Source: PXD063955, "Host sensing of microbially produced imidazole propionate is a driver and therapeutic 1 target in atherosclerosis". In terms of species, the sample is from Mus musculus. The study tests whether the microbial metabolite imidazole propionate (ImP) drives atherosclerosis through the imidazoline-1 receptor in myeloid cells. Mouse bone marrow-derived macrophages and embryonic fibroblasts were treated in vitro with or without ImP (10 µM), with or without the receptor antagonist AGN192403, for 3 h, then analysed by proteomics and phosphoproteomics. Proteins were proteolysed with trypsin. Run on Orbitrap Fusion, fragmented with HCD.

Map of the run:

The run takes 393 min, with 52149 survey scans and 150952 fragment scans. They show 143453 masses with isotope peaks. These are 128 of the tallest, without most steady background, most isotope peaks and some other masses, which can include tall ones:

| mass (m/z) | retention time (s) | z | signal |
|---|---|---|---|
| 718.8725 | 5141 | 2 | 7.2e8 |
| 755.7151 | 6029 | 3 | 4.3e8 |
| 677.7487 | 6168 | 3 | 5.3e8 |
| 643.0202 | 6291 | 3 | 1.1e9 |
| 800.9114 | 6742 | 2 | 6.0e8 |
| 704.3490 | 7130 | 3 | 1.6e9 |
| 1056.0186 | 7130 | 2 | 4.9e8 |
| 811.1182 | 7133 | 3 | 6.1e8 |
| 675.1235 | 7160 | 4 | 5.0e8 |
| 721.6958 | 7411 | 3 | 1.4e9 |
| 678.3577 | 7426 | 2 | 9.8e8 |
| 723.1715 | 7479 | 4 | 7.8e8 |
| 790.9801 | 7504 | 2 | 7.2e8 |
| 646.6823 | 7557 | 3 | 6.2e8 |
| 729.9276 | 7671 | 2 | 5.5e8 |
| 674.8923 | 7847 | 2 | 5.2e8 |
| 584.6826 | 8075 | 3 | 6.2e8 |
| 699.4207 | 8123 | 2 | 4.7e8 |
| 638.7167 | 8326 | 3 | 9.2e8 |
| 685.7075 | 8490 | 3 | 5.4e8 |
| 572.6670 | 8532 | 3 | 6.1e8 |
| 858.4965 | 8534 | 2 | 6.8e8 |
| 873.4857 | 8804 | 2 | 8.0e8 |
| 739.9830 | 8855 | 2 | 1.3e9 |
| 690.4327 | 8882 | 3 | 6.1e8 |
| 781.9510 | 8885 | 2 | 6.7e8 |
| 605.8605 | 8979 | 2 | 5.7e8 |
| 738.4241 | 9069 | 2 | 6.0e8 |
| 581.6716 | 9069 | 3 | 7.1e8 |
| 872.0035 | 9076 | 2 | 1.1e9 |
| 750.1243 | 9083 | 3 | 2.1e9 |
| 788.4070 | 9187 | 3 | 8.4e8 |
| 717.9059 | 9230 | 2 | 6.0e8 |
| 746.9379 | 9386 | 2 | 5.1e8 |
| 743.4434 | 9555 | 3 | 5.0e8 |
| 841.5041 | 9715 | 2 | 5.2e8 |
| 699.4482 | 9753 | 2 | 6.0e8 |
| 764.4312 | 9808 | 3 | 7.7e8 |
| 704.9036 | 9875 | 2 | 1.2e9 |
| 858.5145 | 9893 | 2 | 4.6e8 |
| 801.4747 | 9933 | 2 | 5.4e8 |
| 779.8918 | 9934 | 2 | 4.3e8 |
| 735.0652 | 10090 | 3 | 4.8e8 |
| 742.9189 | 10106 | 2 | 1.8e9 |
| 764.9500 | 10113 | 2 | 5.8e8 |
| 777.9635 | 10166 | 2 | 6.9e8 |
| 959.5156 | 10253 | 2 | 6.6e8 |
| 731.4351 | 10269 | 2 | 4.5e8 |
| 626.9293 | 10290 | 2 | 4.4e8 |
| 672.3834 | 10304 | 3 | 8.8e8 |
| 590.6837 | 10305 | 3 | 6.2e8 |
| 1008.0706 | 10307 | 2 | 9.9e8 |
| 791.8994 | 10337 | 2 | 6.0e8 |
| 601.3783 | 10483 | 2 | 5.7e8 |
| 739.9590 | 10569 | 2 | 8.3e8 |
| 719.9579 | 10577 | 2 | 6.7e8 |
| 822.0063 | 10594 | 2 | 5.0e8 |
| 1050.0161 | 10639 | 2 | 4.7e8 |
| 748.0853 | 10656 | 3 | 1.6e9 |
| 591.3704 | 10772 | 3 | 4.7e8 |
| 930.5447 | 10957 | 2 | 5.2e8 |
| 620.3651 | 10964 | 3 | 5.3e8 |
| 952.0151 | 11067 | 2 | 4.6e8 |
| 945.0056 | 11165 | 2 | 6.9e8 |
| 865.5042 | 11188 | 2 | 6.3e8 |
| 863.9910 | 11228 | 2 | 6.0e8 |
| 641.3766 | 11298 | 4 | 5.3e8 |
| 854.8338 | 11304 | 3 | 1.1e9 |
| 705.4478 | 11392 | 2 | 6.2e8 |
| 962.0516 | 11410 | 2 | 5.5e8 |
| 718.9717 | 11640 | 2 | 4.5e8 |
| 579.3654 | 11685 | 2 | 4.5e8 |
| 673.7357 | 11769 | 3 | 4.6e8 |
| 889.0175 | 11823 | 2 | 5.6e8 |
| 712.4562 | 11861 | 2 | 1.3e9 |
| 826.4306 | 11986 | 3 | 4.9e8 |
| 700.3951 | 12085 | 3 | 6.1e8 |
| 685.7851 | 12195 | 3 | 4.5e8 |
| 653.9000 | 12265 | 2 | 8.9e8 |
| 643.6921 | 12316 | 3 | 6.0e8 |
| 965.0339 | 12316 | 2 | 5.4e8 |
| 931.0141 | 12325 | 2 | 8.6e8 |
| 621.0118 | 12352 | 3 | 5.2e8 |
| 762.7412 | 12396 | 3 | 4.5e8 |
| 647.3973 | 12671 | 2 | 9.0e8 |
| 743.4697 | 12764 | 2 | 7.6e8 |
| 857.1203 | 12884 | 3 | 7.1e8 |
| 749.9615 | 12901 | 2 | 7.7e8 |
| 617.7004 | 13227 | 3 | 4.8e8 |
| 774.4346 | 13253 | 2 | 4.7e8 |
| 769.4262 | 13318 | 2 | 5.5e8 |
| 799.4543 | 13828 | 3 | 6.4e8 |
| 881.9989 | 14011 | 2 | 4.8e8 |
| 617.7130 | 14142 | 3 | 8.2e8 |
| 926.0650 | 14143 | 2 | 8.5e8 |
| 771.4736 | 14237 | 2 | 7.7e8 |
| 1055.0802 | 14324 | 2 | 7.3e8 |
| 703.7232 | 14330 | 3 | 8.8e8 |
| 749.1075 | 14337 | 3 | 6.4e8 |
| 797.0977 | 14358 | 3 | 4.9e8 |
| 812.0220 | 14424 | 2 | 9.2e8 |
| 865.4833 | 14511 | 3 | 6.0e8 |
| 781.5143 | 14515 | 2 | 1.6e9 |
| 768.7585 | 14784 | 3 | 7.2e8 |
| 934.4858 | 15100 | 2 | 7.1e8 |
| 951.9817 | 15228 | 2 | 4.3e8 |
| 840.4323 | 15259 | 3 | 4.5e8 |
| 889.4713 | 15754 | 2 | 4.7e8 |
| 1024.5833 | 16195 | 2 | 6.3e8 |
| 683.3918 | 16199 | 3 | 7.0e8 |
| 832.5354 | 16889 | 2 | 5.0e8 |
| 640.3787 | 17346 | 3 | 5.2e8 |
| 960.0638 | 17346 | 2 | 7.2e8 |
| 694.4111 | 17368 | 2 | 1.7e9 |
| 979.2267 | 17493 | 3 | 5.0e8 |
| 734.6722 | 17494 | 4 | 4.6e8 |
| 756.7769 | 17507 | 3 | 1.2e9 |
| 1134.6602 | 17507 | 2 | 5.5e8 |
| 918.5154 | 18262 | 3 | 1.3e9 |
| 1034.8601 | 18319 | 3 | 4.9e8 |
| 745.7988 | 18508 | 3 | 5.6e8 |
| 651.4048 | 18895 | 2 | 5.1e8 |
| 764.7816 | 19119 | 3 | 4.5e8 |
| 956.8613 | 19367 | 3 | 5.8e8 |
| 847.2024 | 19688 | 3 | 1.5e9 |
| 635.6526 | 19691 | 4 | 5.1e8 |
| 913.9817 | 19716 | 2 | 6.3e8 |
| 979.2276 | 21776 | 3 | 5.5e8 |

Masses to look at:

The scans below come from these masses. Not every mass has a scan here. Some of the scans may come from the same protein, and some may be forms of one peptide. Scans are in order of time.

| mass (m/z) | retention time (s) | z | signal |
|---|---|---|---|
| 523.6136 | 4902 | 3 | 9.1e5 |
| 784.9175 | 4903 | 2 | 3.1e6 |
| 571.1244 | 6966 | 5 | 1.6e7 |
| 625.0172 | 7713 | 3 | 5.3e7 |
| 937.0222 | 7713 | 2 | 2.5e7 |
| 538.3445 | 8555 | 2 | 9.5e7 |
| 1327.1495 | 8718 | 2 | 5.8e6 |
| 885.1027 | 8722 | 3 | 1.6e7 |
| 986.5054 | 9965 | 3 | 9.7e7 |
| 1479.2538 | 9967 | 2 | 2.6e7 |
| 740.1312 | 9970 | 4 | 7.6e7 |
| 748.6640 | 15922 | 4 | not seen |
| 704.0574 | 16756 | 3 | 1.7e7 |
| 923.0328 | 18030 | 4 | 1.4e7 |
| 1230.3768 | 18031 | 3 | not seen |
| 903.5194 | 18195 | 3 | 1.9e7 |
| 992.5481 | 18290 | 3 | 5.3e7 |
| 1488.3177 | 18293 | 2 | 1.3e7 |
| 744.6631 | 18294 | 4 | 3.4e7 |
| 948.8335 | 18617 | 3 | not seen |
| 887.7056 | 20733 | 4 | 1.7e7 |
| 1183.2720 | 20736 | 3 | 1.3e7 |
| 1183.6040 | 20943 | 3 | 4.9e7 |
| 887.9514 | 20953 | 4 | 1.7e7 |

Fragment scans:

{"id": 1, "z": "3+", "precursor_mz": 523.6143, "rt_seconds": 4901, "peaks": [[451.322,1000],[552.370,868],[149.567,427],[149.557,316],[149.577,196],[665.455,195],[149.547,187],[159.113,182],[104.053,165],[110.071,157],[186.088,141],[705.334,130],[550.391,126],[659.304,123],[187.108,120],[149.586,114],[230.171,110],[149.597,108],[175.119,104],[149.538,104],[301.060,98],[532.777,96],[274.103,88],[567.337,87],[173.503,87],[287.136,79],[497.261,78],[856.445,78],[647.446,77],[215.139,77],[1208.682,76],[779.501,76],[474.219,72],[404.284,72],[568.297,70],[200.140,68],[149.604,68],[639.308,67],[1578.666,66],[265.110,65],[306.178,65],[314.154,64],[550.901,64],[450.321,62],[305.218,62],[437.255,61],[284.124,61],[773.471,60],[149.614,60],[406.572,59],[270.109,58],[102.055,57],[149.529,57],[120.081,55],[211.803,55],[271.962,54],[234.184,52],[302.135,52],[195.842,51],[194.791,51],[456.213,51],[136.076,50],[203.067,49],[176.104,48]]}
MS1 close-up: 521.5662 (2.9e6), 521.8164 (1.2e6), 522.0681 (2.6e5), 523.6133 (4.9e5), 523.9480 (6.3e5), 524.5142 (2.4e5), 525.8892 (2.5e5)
Fragment ions:
* 451.32 = y1 +K[TMTpro]
* 552.37 = y2 +T
* 665.46 = y3 +L
* 779.50 = y4 +N
* 187.11 = b2 +VS
* 302.14 = b3 +D
* 474.22 = b5 +AT
* 659.30 = b7 +GQ
* 647.45 = y3-H2O
* 284.12 = b3-H2O
* 456.21 = b5-H2O
* 159.11 = a2
* 274.10 = int(SDA)
* 287.14 = int(TGQ)
* 104.05 = immonium M
* 305.22 = tag ion
Best match: VSDATGQMNLTK[TMTpro]
Confidence in the match: 0.99

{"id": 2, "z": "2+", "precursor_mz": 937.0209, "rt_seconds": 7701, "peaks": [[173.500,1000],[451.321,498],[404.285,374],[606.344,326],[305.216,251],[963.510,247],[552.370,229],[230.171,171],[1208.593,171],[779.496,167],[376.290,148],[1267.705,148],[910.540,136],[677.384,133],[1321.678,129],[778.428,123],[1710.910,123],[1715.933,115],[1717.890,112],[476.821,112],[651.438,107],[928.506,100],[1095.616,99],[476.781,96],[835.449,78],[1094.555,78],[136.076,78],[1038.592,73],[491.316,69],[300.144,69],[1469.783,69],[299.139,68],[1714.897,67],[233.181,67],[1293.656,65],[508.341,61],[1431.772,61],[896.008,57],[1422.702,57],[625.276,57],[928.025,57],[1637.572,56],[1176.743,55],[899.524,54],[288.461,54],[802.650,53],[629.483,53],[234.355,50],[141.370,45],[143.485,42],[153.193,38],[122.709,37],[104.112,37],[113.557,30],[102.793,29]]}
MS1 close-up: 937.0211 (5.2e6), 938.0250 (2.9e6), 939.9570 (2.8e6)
Relative to scan 1, the neutral mass is about 304.21 Da heavier. The peaks in common include that scan's y1, y2 and y4. Moved by the same mass: scan 1's b2 to 491.32, b3 to 606.34, b5 to 778.43, b7 to 963.51.
Fragment ions:
* 451.32 = y1 +K[TMTpro]
* 552.37 = y2 +T
* 779.50 = y4 +NL
* 910.54 = y5 +M
* 1038.59 = y6 +Q
* 1095.62 = y7 +G
* 1267.71 = y9 +AT
* 404.29 = b1 +[TMTpro]-V
* 491.32 = b2 +S
* 606.34 = b3 +D
* 677.38 = b4 +A
* 778.43 = b5 +T
* 835.45 = b6 +G
* 963.51 = b7 +Q
* 1094.56 = b8 +M
* 1208.59 = b9 +N
* 1321.68 = b10 +L
* 376.29 = a1
* 928.03 = precursor-H2O++
* 928.51 = precursor-NH3++
* 305.22 = tag ion
Best match: [TMTpro]-VSDATGQMNLTK[TMTpro]
Confidence in the match: 0.99

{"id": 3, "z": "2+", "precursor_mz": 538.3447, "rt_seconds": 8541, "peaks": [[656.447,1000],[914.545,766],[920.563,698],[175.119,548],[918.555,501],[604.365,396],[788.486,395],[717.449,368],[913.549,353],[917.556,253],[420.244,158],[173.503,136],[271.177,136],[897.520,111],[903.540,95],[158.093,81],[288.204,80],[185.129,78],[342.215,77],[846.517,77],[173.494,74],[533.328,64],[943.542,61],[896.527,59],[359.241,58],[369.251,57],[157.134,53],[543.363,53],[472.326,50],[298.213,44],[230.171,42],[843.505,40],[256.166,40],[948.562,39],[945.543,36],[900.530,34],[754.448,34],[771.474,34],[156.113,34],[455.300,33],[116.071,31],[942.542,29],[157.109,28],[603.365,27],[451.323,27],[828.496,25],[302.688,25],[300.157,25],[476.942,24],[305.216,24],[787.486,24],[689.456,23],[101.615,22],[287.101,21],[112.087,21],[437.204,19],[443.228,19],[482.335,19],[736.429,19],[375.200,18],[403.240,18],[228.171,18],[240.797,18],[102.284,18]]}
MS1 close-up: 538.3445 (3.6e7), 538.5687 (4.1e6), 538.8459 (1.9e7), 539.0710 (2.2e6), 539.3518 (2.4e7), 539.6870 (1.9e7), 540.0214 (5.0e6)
Fragment ions:
* 175.12 = y1 +R
* 288.20 = y2 +I
* 359.24 = y3 +A
* 472.33 = y4 +L
* 543.36 = y5 +A
* 656.45 = y6 +L
* 420.24 = b1 +[TMTpro]-D
* 533.33 = b2 +L
* 604.37 = b3 +A
* 717.45 = b4 +L
* 788.49 = b5 +A
* 157.11 = y1-H2O
* 158.09 = y1-NH3
* 271.18 = y2-NH3
* 342.22 = y3-NH3
* 455.30 = y4-NH3
* 689.46 = a4
* 157.13 = int(LA-CO)
* 185.13 = int(LA)
* 256.17 = int(ALA)
* 298.21 = int(LAL)
* 369.25 = int(LALA)
* 112.09 = immonium R-NH3
* 305.22 = tag ion
Best match: [TMTpro]-DLALAIR
Confidence in the match: 0.98

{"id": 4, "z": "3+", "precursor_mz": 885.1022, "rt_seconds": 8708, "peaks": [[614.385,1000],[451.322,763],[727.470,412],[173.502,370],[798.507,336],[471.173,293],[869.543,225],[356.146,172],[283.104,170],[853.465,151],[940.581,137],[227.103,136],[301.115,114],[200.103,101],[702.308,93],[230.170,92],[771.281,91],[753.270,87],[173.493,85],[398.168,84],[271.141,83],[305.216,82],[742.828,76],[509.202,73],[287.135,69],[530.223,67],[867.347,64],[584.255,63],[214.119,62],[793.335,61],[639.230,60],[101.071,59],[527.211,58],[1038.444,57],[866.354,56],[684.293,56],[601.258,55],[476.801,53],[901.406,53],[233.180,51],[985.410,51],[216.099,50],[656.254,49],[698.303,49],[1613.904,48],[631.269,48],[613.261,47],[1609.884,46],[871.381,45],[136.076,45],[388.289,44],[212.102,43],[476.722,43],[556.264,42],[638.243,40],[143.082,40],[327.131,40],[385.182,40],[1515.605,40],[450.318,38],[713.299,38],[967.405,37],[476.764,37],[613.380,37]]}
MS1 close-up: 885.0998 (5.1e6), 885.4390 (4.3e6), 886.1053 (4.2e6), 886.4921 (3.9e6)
Fragment ions:
* 451.32 = y1 +K[TMTpro]
* 614.39 = y2 +Y
* 727.47 = y3 +L
* 798.51 = y4 +A
* 869.54 = y5 +A
* 940.58 = y6 +A
* 301.12 = b3 +EGN
* 398.17 = b4 +P
* 527.21 = b5 +E
* 656.25 = b6 +E
* 771.28 = b7 +D
* 985.41 = b9 +IT
* 283.10 = b3-H2O
* 509.20 = b5-H2O
* 638.24 = b6-H2O
* 639.23 = b6-NH3
* 753.27 = b7-H2O
* 866.35 = b8-H2O
* 867.35 = b8-NH3
* 967.41 = b9-H2O
* 1038.44 = b10-H2O
* 143.08 = int(AA)
* 200.10 = int(AQ)
* 212.10 = int(NP)
* 214.12 = int(AAA)
* 216.10 = int(TN)
* 227.10 = int(PE)
* 271.14 = int(AQA)
* 287.14 = int(TNA)
* 356.15 = int(PEE)
* 385.18 = int(NAQA)
* 471.17 = int(PEED)
* 584.26 = int(PEEDI)
* 101.07 = immonium Q
* 136.08 = immonium Y
* 305.22 = tag ion
Best match: EGNPEEDITADQTNAQAAALYK[TMTpro]
Confidence in the match: 0.99

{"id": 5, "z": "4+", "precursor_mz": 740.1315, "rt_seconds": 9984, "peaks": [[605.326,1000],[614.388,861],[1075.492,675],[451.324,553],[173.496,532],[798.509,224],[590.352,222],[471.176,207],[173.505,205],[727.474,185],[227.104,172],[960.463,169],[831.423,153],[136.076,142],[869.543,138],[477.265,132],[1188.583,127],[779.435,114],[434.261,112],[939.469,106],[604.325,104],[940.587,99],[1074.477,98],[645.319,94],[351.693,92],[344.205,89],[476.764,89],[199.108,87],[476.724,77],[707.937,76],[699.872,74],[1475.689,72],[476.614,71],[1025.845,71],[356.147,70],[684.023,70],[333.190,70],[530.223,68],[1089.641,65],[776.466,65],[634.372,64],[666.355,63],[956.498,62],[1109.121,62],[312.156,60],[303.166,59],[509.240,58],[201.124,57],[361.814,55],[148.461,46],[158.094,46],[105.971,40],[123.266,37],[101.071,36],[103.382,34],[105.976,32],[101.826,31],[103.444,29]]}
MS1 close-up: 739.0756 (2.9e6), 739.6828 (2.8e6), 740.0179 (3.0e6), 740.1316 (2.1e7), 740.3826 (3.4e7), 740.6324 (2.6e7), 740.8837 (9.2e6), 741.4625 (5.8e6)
Against scan 4, this peptide measures about 304.21 Da heavier. Shared peaks include scan 4's y1, y2, y3, y4, y5 and y6. Moved by the same mass: that scan's b3 to 605.33, b5 to 831.42, b6 to 960.46, b7 to 1075.49.
Fragment ions:
* 451.32 = y1 +K[TMTpro]
* 614.39 = y2 +Y
* 727.47 = y3 +L
* 798.51 = y4 +A
* 869.54 = y5 +A
* 940.59 = y6 +A
* 434.26 = b1 +[TMTpro]-E
* 605.33 = b3 +GN
* 831.42 = b5 +PE
* 960.46 = b6 +E
* 1075.49 = b7 +D
* 1188.58 = b8 +I
* 1475.69 = b11 +TAD
* 199.11 = int(PE-CO)
* 227.10 = int(PE)
* 356.15 = int(PEE)
* 471.18 = int(PEED)
* 101.07 = immonium Q
* 136.08 = immonium Y
Best match: [TMTpro]-EGNPEEDITADQTNAQAAALYK[TMTpro]
Confidence in the match: 0.99

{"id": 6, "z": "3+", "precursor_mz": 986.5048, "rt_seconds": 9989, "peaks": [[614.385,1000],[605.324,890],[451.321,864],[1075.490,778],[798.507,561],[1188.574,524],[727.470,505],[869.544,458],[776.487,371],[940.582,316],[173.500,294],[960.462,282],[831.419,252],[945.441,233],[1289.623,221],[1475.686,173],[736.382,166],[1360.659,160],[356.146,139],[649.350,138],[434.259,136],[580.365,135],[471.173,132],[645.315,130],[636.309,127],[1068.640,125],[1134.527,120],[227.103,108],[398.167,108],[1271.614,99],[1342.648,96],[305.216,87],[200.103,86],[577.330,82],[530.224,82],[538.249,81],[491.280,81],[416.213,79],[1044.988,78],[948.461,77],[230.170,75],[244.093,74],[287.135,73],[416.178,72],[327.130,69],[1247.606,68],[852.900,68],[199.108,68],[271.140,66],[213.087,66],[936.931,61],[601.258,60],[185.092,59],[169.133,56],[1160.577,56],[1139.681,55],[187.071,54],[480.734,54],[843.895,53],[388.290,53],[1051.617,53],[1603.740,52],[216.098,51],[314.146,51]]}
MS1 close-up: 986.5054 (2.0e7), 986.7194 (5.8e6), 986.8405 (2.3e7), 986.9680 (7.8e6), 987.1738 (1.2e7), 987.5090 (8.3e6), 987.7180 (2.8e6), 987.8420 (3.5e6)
Same neutral mass as scan 5, in a different charge state and at about the same time. Recurring here: scan 5's b8, b11, y1, y2, y3, y4, y5 and y6.
Fragment ions:
* 451.32 = y1 +K[TMTpro]
* 614.39 = y2 +Y
* 727.47 = y3 +L
* 798.51 = y4 +A
* 869.54 = y5 +A
* 940.58 = y6 +A
* 1068.64 = y7 +Q
* 1139.68 = y8 +A
* 434.26 = b1 +[TMTpro]-E
* 491.28 = b2 +G
* 605.32 = b3 +N
* 831.42 = b5 +PE
* 960.46 = b6 +E
* 1075.49 = b7 +D
* 1188.57 = b8 +I
* 1289.62 = b9 +T
* 1360.66 = b10 +A
* 1475.69 = b11 +D
* 1603.74 = b12 +Q
* 1051.62 = y7-NH3
* 1271.61 = b9-H2O
* 1342.65 = b10-H2O
* 577.33 = a3
* 1160.58 = a8
* 187.07 = int(AD)
* 199.11 = int(PE-CO)
* 200.10 = int(AQ)
* 216.10 = int(TN)
* 227.10 = int(PE)
* 244.09 = int(DQ)
* 271.14 = int(AQA)
* 287.14 = int(TNA)
* 314.15 = int(NAQ)
* 356.15 = int(PEE)
* 398.17 = int(GNPE)
* 416.18 = int(TADQ)
* 471.17 = int(PEED)
* 305.22 = tag ion
Best match: [TMTpro]-EGNPEEDITADQTNAQAAALYK[TMTpro]
Confidence in the match: 0.99
Probably mixed in: [TMTpro]-GSAESPDEGITTTEGEGEC[Carbamidomethyl]EQTPEELEPVEK[TMTpro] (4+), giving y2 580.37, b4 649.35, b5 736.38, y4 776.49, b7 948.46, b9 1134.53, b10 1247.61

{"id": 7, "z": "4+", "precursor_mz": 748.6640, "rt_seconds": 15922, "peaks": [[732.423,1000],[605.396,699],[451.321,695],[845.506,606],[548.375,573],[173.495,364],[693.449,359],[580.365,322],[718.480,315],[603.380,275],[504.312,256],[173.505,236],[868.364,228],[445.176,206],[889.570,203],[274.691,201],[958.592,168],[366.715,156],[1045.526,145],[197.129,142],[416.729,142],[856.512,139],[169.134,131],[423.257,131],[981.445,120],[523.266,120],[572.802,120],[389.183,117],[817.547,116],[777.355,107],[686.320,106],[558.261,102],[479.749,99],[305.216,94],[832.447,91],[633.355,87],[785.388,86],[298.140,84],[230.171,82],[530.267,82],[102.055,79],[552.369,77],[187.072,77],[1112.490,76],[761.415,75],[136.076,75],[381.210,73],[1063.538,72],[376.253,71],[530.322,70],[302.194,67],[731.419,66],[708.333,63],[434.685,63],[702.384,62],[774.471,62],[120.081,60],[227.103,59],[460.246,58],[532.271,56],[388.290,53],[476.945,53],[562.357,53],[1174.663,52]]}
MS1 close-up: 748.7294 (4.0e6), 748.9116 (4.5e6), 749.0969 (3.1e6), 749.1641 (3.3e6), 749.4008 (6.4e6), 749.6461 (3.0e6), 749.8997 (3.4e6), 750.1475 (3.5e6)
Fragment ions:
* 451.32 = y1 +K[TMTpro]
* 548.38 = y2 +P
* 274.69 = y2++
* 605.40 = y3 +G
* 718.48 = y4 +L
* 817.55 = y5 +V
* 376.25 = b1 +[TMTpro]-A
* 504.31 = b2 +Q
* 603.38 = b3 +V
* 732.42 = b4 +E
* 845.51 = b5 +I
* 958.59 = b6 +I
* 1174.66 = b8 +TD
* 187.07 = int(GE)
* 227.10 = int(EP)
* 298.14 = int(EPA)
* 445.18 = int(PAEM[Oxidation])
* 558.26 = int(PAEM[Oxidation]I)
* 686.32 = int(PAEM[Oxidation]IQ)
* 102.06 = immonium E
* 305.22 = tag ion
Best match: [TMTpro]-AQVEIITDGEEPAEM[Oxidation]IQVLGPK[TMTpro]
Confidence in the match: 0.95
Close rivals: [TMTpro]-AQVEIITDGEEP[Oxidation]AEMIQVLGPK[TMTpro] (prob. 0.05)
The doubt is over which residue is modified.

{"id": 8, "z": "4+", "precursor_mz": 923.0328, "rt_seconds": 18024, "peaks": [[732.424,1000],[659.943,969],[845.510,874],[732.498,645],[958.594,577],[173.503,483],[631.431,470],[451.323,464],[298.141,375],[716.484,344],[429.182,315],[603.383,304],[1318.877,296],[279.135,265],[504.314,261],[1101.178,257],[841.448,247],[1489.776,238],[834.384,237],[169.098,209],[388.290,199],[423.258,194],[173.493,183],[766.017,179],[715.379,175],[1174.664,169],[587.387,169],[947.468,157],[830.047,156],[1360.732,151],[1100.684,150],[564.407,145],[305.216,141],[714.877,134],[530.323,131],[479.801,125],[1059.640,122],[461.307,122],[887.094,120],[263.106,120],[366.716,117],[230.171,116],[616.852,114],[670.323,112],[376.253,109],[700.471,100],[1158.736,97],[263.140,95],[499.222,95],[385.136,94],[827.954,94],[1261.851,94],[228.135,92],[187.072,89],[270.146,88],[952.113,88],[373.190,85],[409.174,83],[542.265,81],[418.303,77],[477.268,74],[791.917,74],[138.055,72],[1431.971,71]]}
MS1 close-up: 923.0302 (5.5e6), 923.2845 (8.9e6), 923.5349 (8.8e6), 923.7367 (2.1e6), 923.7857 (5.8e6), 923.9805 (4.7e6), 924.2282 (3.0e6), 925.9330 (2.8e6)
Against scan 7, this peptide measures about 697.48 Da heavier. Recurring here: scan 7's b1, b2, b3, b4, b5, b6, b8 and y1.
Fragment ions:
* 451.32 = y1 +K[TMTpro]
* 564.41 = y2 +L
* 732.50 = y4 +PA
* 1261.85 = y6 +PK[TMTpro]
* 631.43 = y6++
* 1318.88 = y7 +G
* 659.94 = y7++
* 1431.97 = y8 +L
* 716.48 = y8++
* 766.02 = y9++ +V
* 830.05 = y10++ +Q
* 952.11 = y12++ +MI
* 1100.68 = y15++ +PAE
* 376.25 = b1 +[TMTpro]-A
* 504.31 = b2 +Q
* 603.38 = b3 +V
* 732.42 = b4 +E
* 845.51 = b5 +I
* 958.59 = b6 +I
* 1059.64 = b7 +T
* 1174.66 = b8 +D
* 1360.73 = b10 +GE
* 1489.78 = b11 +E
* 169.10 = int(PA)
* 187.07 = int(GE)
* 228.14 = int(QV)
* 298.14 = int(EPA)
* 373.19 = int(MIQ)
* 429.18 = int(PAEM)
* 542.27 = int(PAEMI)
* 587.39 = int(GPK[TMTpro])
* 670.32 = int(PAEMIQ)
* 700.47 = int(LGPK[TMTpro])
* 305.22 = tag ion
* 1101.18 = y15++ isotope
Best match: [TMTpro]-AQVEIITDGEEPAEMIQVLGPK[TMTpro]PALK[TMTpro]
Confidence in the match: 0.99

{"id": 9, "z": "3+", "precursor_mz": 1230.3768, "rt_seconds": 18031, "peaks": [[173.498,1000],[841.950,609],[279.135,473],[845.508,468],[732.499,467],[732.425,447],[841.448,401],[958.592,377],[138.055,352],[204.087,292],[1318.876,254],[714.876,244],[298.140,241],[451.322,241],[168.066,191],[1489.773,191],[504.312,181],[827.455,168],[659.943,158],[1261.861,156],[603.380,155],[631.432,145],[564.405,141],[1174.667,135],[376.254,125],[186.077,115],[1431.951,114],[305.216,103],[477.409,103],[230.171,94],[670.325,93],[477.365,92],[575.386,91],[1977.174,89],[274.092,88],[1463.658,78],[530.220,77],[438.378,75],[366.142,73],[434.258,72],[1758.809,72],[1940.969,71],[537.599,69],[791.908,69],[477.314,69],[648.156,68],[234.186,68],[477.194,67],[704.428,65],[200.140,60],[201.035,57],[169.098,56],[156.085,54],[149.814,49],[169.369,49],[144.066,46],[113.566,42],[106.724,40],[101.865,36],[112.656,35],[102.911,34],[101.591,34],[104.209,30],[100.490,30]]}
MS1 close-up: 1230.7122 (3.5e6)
Same neutral mass as scan 8, in a different charge state and at about the same time. Shared peaks include that scan's y1, y2, y4, y6, y6++, y7, y7++ and y8.
Fragment ions:
* 451.32 = y1 +K[TMTpro]
* 564.41 = y2 +L
* 732.50 = y4 +PA
* 1261.86 = y6 +PK[TMTpro]
* 631.43 = y6++
* 1318.88 = y7 +G
* 659.94 = y7++
* 1431.95 = y8 +L
* 376.25 = b1 +[TMTpro]-A
* 504.31 = b2 +Q
* 603.38 = b3 +V
* 732.43 = b4 +E
* 845.51 = b5 +I
* 958.59 = b6 +I
* 1174.67 = b8 +TD
* 1489.77 = b11 +GEE
* 575.39 = a3
* 704.43 = a4
* 298.14 = int(EPA)
* 670.33 = int(PAEMIQ)
* 305.22 = tag ion
Best match: [TMTpro]-AQVEIITDGEEPAEMIQVLGPK[TMTpro]PALK[TMTpro]
Confidence in the match: 0.99

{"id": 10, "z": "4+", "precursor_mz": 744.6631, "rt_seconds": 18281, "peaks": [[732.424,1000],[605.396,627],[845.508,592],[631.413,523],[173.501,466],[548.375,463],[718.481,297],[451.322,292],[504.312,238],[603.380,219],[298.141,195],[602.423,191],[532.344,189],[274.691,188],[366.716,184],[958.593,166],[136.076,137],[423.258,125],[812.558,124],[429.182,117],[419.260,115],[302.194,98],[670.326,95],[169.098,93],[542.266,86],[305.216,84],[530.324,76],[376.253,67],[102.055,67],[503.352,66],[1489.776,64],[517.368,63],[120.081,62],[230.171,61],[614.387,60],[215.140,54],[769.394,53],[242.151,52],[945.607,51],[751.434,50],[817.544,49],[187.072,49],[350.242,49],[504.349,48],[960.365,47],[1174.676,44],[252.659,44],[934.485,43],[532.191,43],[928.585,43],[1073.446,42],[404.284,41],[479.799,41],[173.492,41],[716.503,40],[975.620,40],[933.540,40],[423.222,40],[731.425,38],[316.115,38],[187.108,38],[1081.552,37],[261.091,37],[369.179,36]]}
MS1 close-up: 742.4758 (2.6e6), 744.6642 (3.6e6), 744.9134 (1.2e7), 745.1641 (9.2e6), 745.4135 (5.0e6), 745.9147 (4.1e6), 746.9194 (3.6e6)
Relative to scan 7, this peptide measures about 16.00 Da lighter. Recurring here: scan 7's b6, b8, y1, y2, y2++, y3, y4 and y5.
Fragment ions:
* 451.32 = y1 +K[TMTpro]
* 548.38 = y2 +P
* 274.69 = y2++
* 605.40 = y3 +G
* 718.48 = y4 +L
* 817.54 = y5 +V
* 945.61 = y6 +Q
* 376.25 = b1 +[TMTpro]-A
* 504.31 = b2 +Q
* 603.38 = b3 +V
* 732.42 = b4 +E
* 845.51 = b5 +I
* 958.59 = b6 +I
* 1174.68 = b8 +TD
* 1489.78 = b11 +GEE
* 928.59 = y6-NH3
* 169.10 = int(PA)
* 187.07 = int(GE)
* 215.14 = int(IT)
* 242.15 = int(IQ)
* 261.09 = int(EM)
* 298.14 = int(EPA)
* 316.12 = int(GEE)
* 429.18 = int(PAEM)
* 542.27 = int(PAEMI)
* 670.33 = int(PAEMIQ)
* 102.06 = immonium E
* 305.22 = tag ion
Best match: [TMTpro]-AQVEIITDGEEPAEMIQVLGPK[TMTpro]
Confidence in the match: 0.99

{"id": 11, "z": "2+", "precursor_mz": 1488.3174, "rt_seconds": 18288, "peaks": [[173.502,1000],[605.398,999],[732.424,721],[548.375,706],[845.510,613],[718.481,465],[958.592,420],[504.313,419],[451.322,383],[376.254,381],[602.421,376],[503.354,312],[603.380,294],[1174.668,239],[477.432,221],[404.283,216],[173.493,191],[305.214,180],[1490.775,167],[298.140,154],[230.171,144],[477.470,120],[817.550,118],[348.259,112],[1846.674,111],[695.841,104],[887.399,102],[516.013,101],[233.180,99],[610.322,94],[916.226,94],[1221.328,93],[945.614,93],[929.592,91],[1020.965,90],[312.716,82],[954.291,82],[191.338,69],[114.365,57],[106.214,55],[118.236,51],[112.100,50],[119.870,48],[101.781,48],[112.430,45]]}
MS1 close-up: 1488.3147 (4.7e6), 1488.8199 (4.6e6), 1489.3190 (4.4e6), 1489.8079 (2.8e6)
Same neutral mass as scan 10, at another charge and at about the same time. Recurring here: that scan's b6, b8, y1, y2, y3, y4, y5 and y6.
Fragment ions:
* 451.32 = y1 +K[TMTpro]
* 548.38 = y2 +P
* 605.40 = y3 +G
* 718.48 = y4 +L
* 817.55 = y5 +V
* 945.61 = y6 +Q
* 376.25 = b1 +[TMTpro]-A
* 504.31 = b2 +Q
* 603.38 = b3 +V
* 732.42 = b4 +E
* 845.51 = b5 +I
* 958.59 = b6 +I
* 1174.67 = b8 +TD
* 348.26 = a1
* 298.14 = int(EPA)
* 305.21 = tag ion
Best match: [TMTpro]-AQVEIITDGEEPAEMIQVLGPK[TMTpro]
Confidence in the match: 0.99

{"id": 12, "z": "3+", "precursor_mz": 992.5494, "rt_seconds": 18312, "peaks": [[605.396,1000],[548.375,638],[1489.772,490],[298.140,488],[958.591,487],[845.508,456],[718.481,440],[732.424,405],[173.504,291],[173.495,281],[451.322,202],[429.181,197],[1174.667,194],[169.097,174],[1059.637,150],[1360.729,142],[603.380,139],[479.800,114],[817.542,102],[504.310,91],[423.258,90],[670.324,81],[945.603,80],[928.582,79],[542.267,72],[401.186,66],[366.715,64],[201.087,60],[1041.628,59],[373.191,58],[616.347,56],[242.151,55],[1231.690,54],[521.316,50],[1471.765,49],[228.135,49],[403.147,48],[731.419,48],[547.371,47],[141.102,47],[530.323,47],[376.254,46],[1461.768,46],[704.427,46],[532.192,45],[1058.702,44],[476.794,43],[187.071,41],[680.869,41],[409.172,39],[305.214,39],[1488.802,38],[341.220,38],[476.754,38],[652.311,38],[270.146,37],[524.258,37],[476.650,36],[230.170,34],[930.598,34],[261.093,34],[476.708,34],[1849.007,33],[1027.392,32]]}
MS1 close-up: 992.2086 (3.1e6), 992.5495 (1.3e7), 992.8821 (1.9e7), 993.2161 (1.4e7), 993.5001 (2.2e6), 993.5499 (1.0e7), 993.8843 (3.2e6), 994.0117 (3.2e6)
Same neutral mass as scan 10, in a different charge state. Recurring here: scan 10's b8, b11, y1, y2, y3, y4, y5 and y6.
Fragment ions:
* 451.32 = y1 +K[TMTpro]
* 548.38 = y2 +P
* 605.40 = y3 +G
* 718.48 = y4 +L
* 817.54 = y5 +V
* 945.60 = y6 +Q
* 1058.70 = y7 +I
* 376.25 = b1 +[TMTpro]-A
* 504.31 = b2 +Q
* 603.38 = b3 +V
* 732.42 = b4 +E
* 845.51 = b5 +I
* 958.59 = b6 +I
* 1059.64 = b7 +T
* 1174.67 = b8 +D
* 1231.69 = b9 +G
* 1360.73 = b10 +E
* 1489.77 = b11 +E
* 928.58 = y6-NH3
* 1041.63 = b7-H2O
* 1471.77 = b11-H2O
* 704.43 = a4
* 930.60 = a6
* 141.10 = int(PA-CO)
* 169.10 = int(PA)
* 187.07 = int(GE)
* 201.09 = int(AE)
* 228.14 = int(QV)
* 242.15 = int(IQ)
* 261.09 = int(EM)
* 298.14 = int(EPA)
* 341.22 = int(IQV)
* 373.19 = int(MIQ)
* 403.15 = int(TDGE)
* 429.18 = int(PAEM)
* 542.27 = int(PAEMI)
* 670.32 = int(PAEMIQ)
* 305.21 = tag ion
Best match: [TMTpro]-AQVEIITDGEEPAEMIQVLGPK[TMTpro]
Confidence in the match: 0.99

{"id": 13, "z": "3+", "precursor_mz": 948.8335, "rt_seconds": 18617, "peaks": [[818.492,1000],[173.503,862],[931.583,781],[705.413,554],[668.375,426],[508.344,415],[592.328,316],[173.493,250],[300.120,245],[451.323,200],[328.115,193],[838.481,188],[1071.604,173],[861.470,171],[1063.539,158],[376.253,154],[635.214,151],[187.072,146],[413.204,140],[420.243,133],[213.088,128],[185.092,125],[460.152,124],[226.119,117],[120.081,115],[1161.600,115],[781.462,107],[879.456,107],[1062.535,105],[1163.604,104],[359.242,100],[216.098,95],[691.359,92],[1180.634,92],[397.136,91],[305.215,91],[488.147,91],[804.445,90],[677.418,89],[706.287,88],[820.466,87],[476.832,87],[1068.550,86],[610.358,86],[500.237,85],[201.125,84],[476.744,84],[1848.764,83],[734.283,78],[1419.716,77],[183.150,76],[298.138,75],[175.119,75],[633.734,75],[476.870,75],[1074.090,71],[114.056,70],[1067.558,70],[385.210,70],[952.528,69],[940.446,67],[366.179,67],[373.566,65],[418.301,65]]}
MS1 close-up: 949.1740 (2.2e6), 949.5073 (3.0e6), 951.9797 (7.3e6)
Fragment ions:
* 451.32 = y1 +K[TMTpro]
* 508.34 = y2 +G
* 668.38 = y3 +C[Carbamidomethyl]
* 781.46 = y4 +L
* 838.48 = y5 +G
* 952.53 = y6 +N
* 1067.56 = y7 +D
* 1180.63 = y8 +L
* 376.25 = b1 +[TMTpro]-A
* 592.33 = b3 +SE
* 705.41 = b4 +L
* 818.49 = b5 +L
* 931.58 = b6 +I
* 1163.60 = y8-NH3
* 677.42 = a4
* 185.09 = int(PD-CO)
* 213.09 = int(PD)
* 328.12 = int(PDD)
* 488.15 = int(PDDC[Carbamidomethyl])
* 635.21 = int(PDDC[Carbamidomethyl]F)
* 734.28 = int(PDDC[Carbamidomethyl]FV)
* 120.08 = immonium F
* 305.22 = tag ion
Best match: [TMTpro]-ASELLIPDDC[Carbamidomethyl]FVLDNGLC[Carbamidomethyl]GK[TMTpro]
Confidence in the match: 0.99

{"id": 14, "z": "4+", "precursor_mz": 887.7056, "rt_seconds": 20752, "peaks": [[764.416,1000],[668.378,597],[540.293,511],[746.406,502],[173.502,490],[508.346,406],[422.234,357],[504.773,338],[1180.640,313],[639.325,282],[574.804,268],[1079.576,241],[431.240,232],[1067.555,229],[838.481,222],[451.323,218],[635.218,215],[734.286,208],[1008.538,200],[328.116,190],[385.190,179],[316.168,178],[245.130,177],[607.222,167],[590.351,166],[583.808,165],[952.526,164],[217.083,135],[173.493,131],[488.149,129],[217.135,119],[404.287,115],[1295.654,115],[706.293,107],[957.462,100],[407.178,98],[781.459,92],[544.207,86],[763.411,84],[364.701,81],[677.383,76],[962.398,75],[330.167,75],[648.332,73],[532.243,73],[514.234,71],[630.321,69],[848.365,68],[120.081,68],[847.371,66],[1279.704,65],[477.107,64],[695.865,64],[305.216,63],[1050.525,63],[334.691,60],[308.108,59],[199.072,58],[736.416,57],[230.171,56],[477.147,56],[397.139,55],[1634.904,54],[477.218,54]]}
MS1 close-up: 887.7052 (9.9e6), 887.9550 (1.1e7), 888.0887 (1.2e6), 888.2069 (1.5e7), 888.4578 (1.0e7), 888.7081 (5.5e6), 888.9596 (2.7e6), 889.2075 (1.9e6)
Relative to scan 13, the neutral mass is about 703.31 Da heavier. Shared peaks include scan 13's y1, y2, y3, y4, y5, y6, y7 and y8. Moved by the same mass: scan 13's b1 to 1079.58 (b8 here), b3 to 1295.65 (b10 here), b6 to 1634.90 (b13 here).
Fragment ions:
* 451.32 = y1 +K[TMTpro]
* 508.35 = y2 +G
* 668.38 = y3 +C[Carbamidomethyl]
* 334.69 = y3++
* 781.46 = y4 +L
* 838.48 = y5 +G
* 952.53 = y6 +N
* 1067.56 = y7 +D
* 1180.64 = y8 +L
* 1279.70 = y9 +V
* 957.46 = y14++
* 404.29 = b1 +[TMTpro]-V
* 590.35 = b3 +AD
* 677.38 = b4 +S
* 764.42 = b5 +S
* 1008.54 = b7 +PF
* 1079.58 = b8 +A
* 1295.65 = b10 +SE
* 1634.90 = b13 +LLI
* 1050.53 = y7-NH3
* 746.41 = b5-H2O
* 736.42 = a5
* 199.07 = int(SE-H2O)
* 217.08 = int(SE)
* 217.14 = int(PF-CO)
* 245.13 = int(PF)
* 308.11 = int(C[Carbamidomethyl]F)
* 316.17 = int(PFA)
* 328.12 = int(PDD)
* 330.17 = int(SEL)
* 407.18 = int(C[Carbamidomethyl]FV)
* 488.15 = int(PDDC[Carbamidomethyl])
* 532.24 = int(PFASE)
* 635.22 = int(PDDC[Carbamidomethyl]F)
* 734.29 = int(PDDC[Carbamidomethyl]FV)
* 120.08 = immonium F
* 305.22 = tag ion
Best match: [TMTpro]-VADSSPFASELLIPDDC[Carbamidomethyl]FVLDNGLC[Carbamidomethyl]GK[TMTpro]
Confidence in the match: 0.99

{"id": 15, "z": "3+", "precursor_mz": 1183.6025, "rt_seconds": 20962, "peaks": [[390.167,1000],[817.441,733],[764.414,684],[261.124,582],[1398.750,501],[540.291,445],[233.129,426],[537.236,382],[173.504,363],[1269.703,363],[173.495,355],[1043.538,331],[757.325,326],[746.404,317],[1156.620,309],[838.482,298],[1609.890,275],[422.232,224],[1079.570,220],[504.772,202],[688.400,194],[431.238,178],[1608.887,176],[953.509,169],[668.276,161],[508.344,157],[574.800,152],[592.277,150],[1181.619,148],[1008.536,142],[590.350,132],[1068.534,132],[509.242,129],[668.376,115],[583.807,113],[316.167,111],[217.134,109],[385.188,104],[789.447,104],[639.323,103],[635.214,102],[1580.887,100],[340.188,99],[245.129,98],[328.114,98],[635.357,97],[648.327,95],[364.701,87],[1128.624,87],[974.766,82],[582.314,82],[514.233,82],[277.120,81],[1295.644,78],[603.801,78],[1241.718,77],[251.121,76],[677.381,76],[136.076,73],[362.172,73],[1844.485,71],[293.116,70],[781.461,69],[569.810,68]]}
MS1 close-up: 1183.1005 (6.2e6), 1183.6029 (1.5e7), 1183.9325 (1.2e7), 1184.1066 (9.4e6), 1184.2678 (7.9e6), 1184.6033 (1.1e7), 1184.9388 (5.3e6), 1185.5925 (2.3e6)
Relative to scan 14, this peptide measures about 0.99 Da heavier. Recurring here: that scan's b5, b7, b8, b10, y2, y3, y4 and y5. Moved by the same mass: that scan's y6 to 953.51, y7 to 1068.53, y8 to 1181.62.
Fragment ions:
* 508.34 = y2 +GK[TMTpro]
* 668.38 = y3 +C[Carbamidomethyl]
* 781.46 = y4 +L
* 838.48 = y5 +G
* 953.51 = y6 +N[Deamidated]
* 1068.53 = y7 +D
* 1181.62 = y8 +L
* 590.35 = b3 +[TMTpro]-VAD
* 677.38 = b4 +S
* 764.41 = b5 +S
* 1008.54 = b7 +PF
* 1079.57 = b8 +A
* 1295.64 = b10 +SE
* 582.31 = y8-H2O++
* 746.40 = b5-H2O
* 316.17 = int(PFA)
* 328.11 = int(PDD)
* 635.21 = int(PDDC[Carbamidomethyl]F)
Best match: [TMTpro]-VADSSPFASELLIPDDC[Carbamidomethyl]FVLDN[Deamidated]GLC[Carbamidomethyl]GK[TMTpro]
Confidence in the match: 0.99

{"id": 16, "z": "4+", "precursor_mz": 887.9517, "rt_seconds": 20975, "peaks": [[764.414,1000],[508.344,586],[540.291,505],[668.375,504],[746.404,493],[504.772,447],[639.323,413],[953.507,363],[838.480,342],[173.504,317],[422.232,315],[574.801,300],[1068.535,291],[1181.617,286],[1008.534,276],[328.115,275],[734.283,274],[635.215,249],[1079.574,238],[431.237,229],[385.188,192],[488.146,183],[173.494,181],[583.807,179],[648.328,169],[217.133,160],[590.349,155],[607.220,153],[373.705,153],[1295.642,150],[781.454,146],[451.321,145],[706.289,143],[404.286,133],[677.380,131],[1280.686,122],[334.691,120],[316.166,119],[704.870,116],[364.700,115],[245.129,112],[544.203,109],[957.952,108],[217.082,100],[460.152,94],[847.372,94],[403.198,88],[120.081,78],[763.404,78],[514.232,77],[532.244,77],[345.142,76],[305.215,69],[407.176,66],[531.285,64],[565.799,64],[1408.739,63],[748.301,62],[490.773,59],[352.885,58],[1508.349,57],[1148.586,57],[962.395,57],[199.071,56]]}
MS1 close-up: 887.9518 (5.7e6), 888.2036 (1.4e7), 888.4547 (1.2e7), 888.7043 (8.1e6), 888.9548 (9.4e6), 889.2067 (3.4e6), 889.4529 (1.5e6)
Same neutral mass as scan 15, in a different charge state and at about the same time. The peaks in common include that scan's b10, y2, y3, y4, y5, y6, y7 and y8.
Fragment ions:
* 451.32 = y1 +K[TMTpro]
* 508.34 = y2 +G
* 668.38 = y3 +C[Carbamidomethyl]
* 334.69 = y3++
* 781.45 = y4 +L
* 838.48 = y5 +G
* 953.51 = y6 +N[Deamidated]
* 1068.54 = y7 +D
* 1181.62 = y8 +L
* 1280.69 = y9 +V
* 957.95 = y14++
* 404.29 = b1 +[TMTpro]-V
* 590.35 = b3 +AD
* 677.38 = b4 +S
* 764.41 = b5 +S
* 1008.53 = b7 +PF
* 1079.57 = b8 +A
* 1295.64 = b10 +SE
* 1408.74 = b11 +L
* 746.40 = b5-H2O
* 1148.59 = b9-H2O
* 199.07 = int(SE-H2O)
* 217.08 = int(SE)
* 217.13 = int(PF-CO)
* 245.13 = int(PF)
* 316.17 = int(PFA)
* 328.12 = int(PDD)
* 403.20 = int(SPFA)
* 407.18 = int(C[Carbamidomethyl]FV)
* 488.15 = int(PDDC[Carbamidomethyl])
* 532.24 = int(PFASE)
* 635.22 = int(PDDC[Carbamidomethyl]F)
* 734.28 = int(PDDC[Carbamidomethyl]FV)
* 120.08 = immonium F
* 305.22 = tag ion
Best match: [TMTpro]-VADSSPFASELLIPDDC[Carbamidomethyl]FVLDN[Deamidated]GLC[Carbamidomethyl]GK[TMTpro]
Confidence in the match: 0.99

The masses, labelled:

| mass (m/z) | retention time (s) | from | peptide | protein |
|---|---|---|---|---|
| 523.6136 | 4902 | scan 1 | VSDATGQMNLTK[TMTpro] | Capg |
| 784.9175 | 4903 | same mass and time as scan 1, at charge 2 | VSDATGQMNLTK[TMTpro] | Capg |
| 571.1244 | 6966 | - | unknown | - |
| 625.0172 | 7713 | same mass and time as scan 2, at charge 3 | [TMTpro]-VSDATGQMNLTK[TMTpro] | Capg |
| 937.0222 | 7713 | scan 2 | [TMTpro]-VSDATGQMNLTK[TMTpro] | Capg |
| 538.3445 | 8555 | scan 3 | [TMTpro]-DLALAIR | Capg |
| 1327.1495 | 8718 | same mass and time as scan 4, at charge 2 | EGNPEEDITADQTNAQAAALYK[TMTpro] | Capg |
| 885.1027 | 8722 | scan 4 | EGNPEEDITADQTNAQAAALYK[TMTpro] | Capg |
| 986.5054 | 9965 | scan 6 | [TMTpro]-EGNPEEDITADQTNAQAAALYK[TMTpro] | Capg |
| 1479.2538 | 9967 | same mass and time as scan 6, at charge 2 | [TMTpro]-EGNPEEDITADQTNAQAAALYK[TMTpro] | Capg |
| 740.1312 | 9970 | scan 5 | [TMTpro]-EGNPEEDITADQTNAQAAALYK[TMTpro] | Capg |
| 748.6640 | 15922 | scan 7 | [TMTpro]-AQVEIITDGEEPAEM[Oxidation]IQVLGPK[TMTpro] (site uncertain) | Capg |
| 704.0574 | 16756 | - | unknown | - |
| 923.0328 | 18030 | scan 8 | [TMTpro]-AQVEIITDGEEPAEMIQVLGPK[TMTpro]PALK[TMTpro] | Capg |
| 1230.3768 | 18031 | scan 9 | [TMTpro]-AQVEIITDGEEPAEMIQVLGPK[TMTpro]PALK[TMTpro] | Capg |
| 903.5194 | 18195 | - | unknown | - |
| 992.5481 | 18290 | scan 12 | [TMTpro]-AQVEIITDGEEPAEMIQVLGPK[TMTpro] | Capg |
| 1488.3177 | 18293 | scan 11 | [TMTpro]-AQVEIITDGEEPAEMIQVLGPK[TMTpro] | Capg |
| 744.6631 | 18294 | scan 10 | [TMTpro]-AQVEIITDGEEPAEMIQVLGPK[TMTpro] | Capg |
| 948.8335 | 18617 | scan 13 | [TMTpro]-ASELLIPDDC[Carbamidomethyl]FVLDNGLC[Carbamidomethyl]GK[TMTpro] | Capg |
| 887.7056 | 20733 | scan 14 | [TMTpro]-VADSSPFASELLIPDDC[Carbamidomethyl]FVLDNGLC[Carbamidomethyl]GK[TMTpro] | Capg |
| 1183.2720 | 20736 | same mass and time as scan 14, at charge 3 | [TMTpro]-VADSSPFASELLIPDDC[Carbamidomethyl]FVLDNGLC[Carbamidomethyl]GK[TMTpro] | Capg |
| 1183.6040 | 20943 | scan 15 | [TMTpro]-VADSSPFASELLIPDDC[Carbamidomethyl]FVLDN[Deamidated]GLC[Carbamidomethyl]GK[TMTpro] | Capg |
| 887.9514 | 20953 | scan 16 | [TMTpro]-VADSSPFASELLIPDDC[Carbamidomethyl]FVLDN[Deamidated]GLC[Carbamidomethyl]GK[TMTpro] | Capg |

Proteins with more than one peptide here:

- Scans 1, 2, 3, 4, 5, 6, 7, 8, 9, 10, 11, 12, 13, 14, 15 and 16: 7 peptides of Macrophage-capping protein (Capg, Q99LB4). These scans cover residues 193-199 and 207-293 of its 349 residues.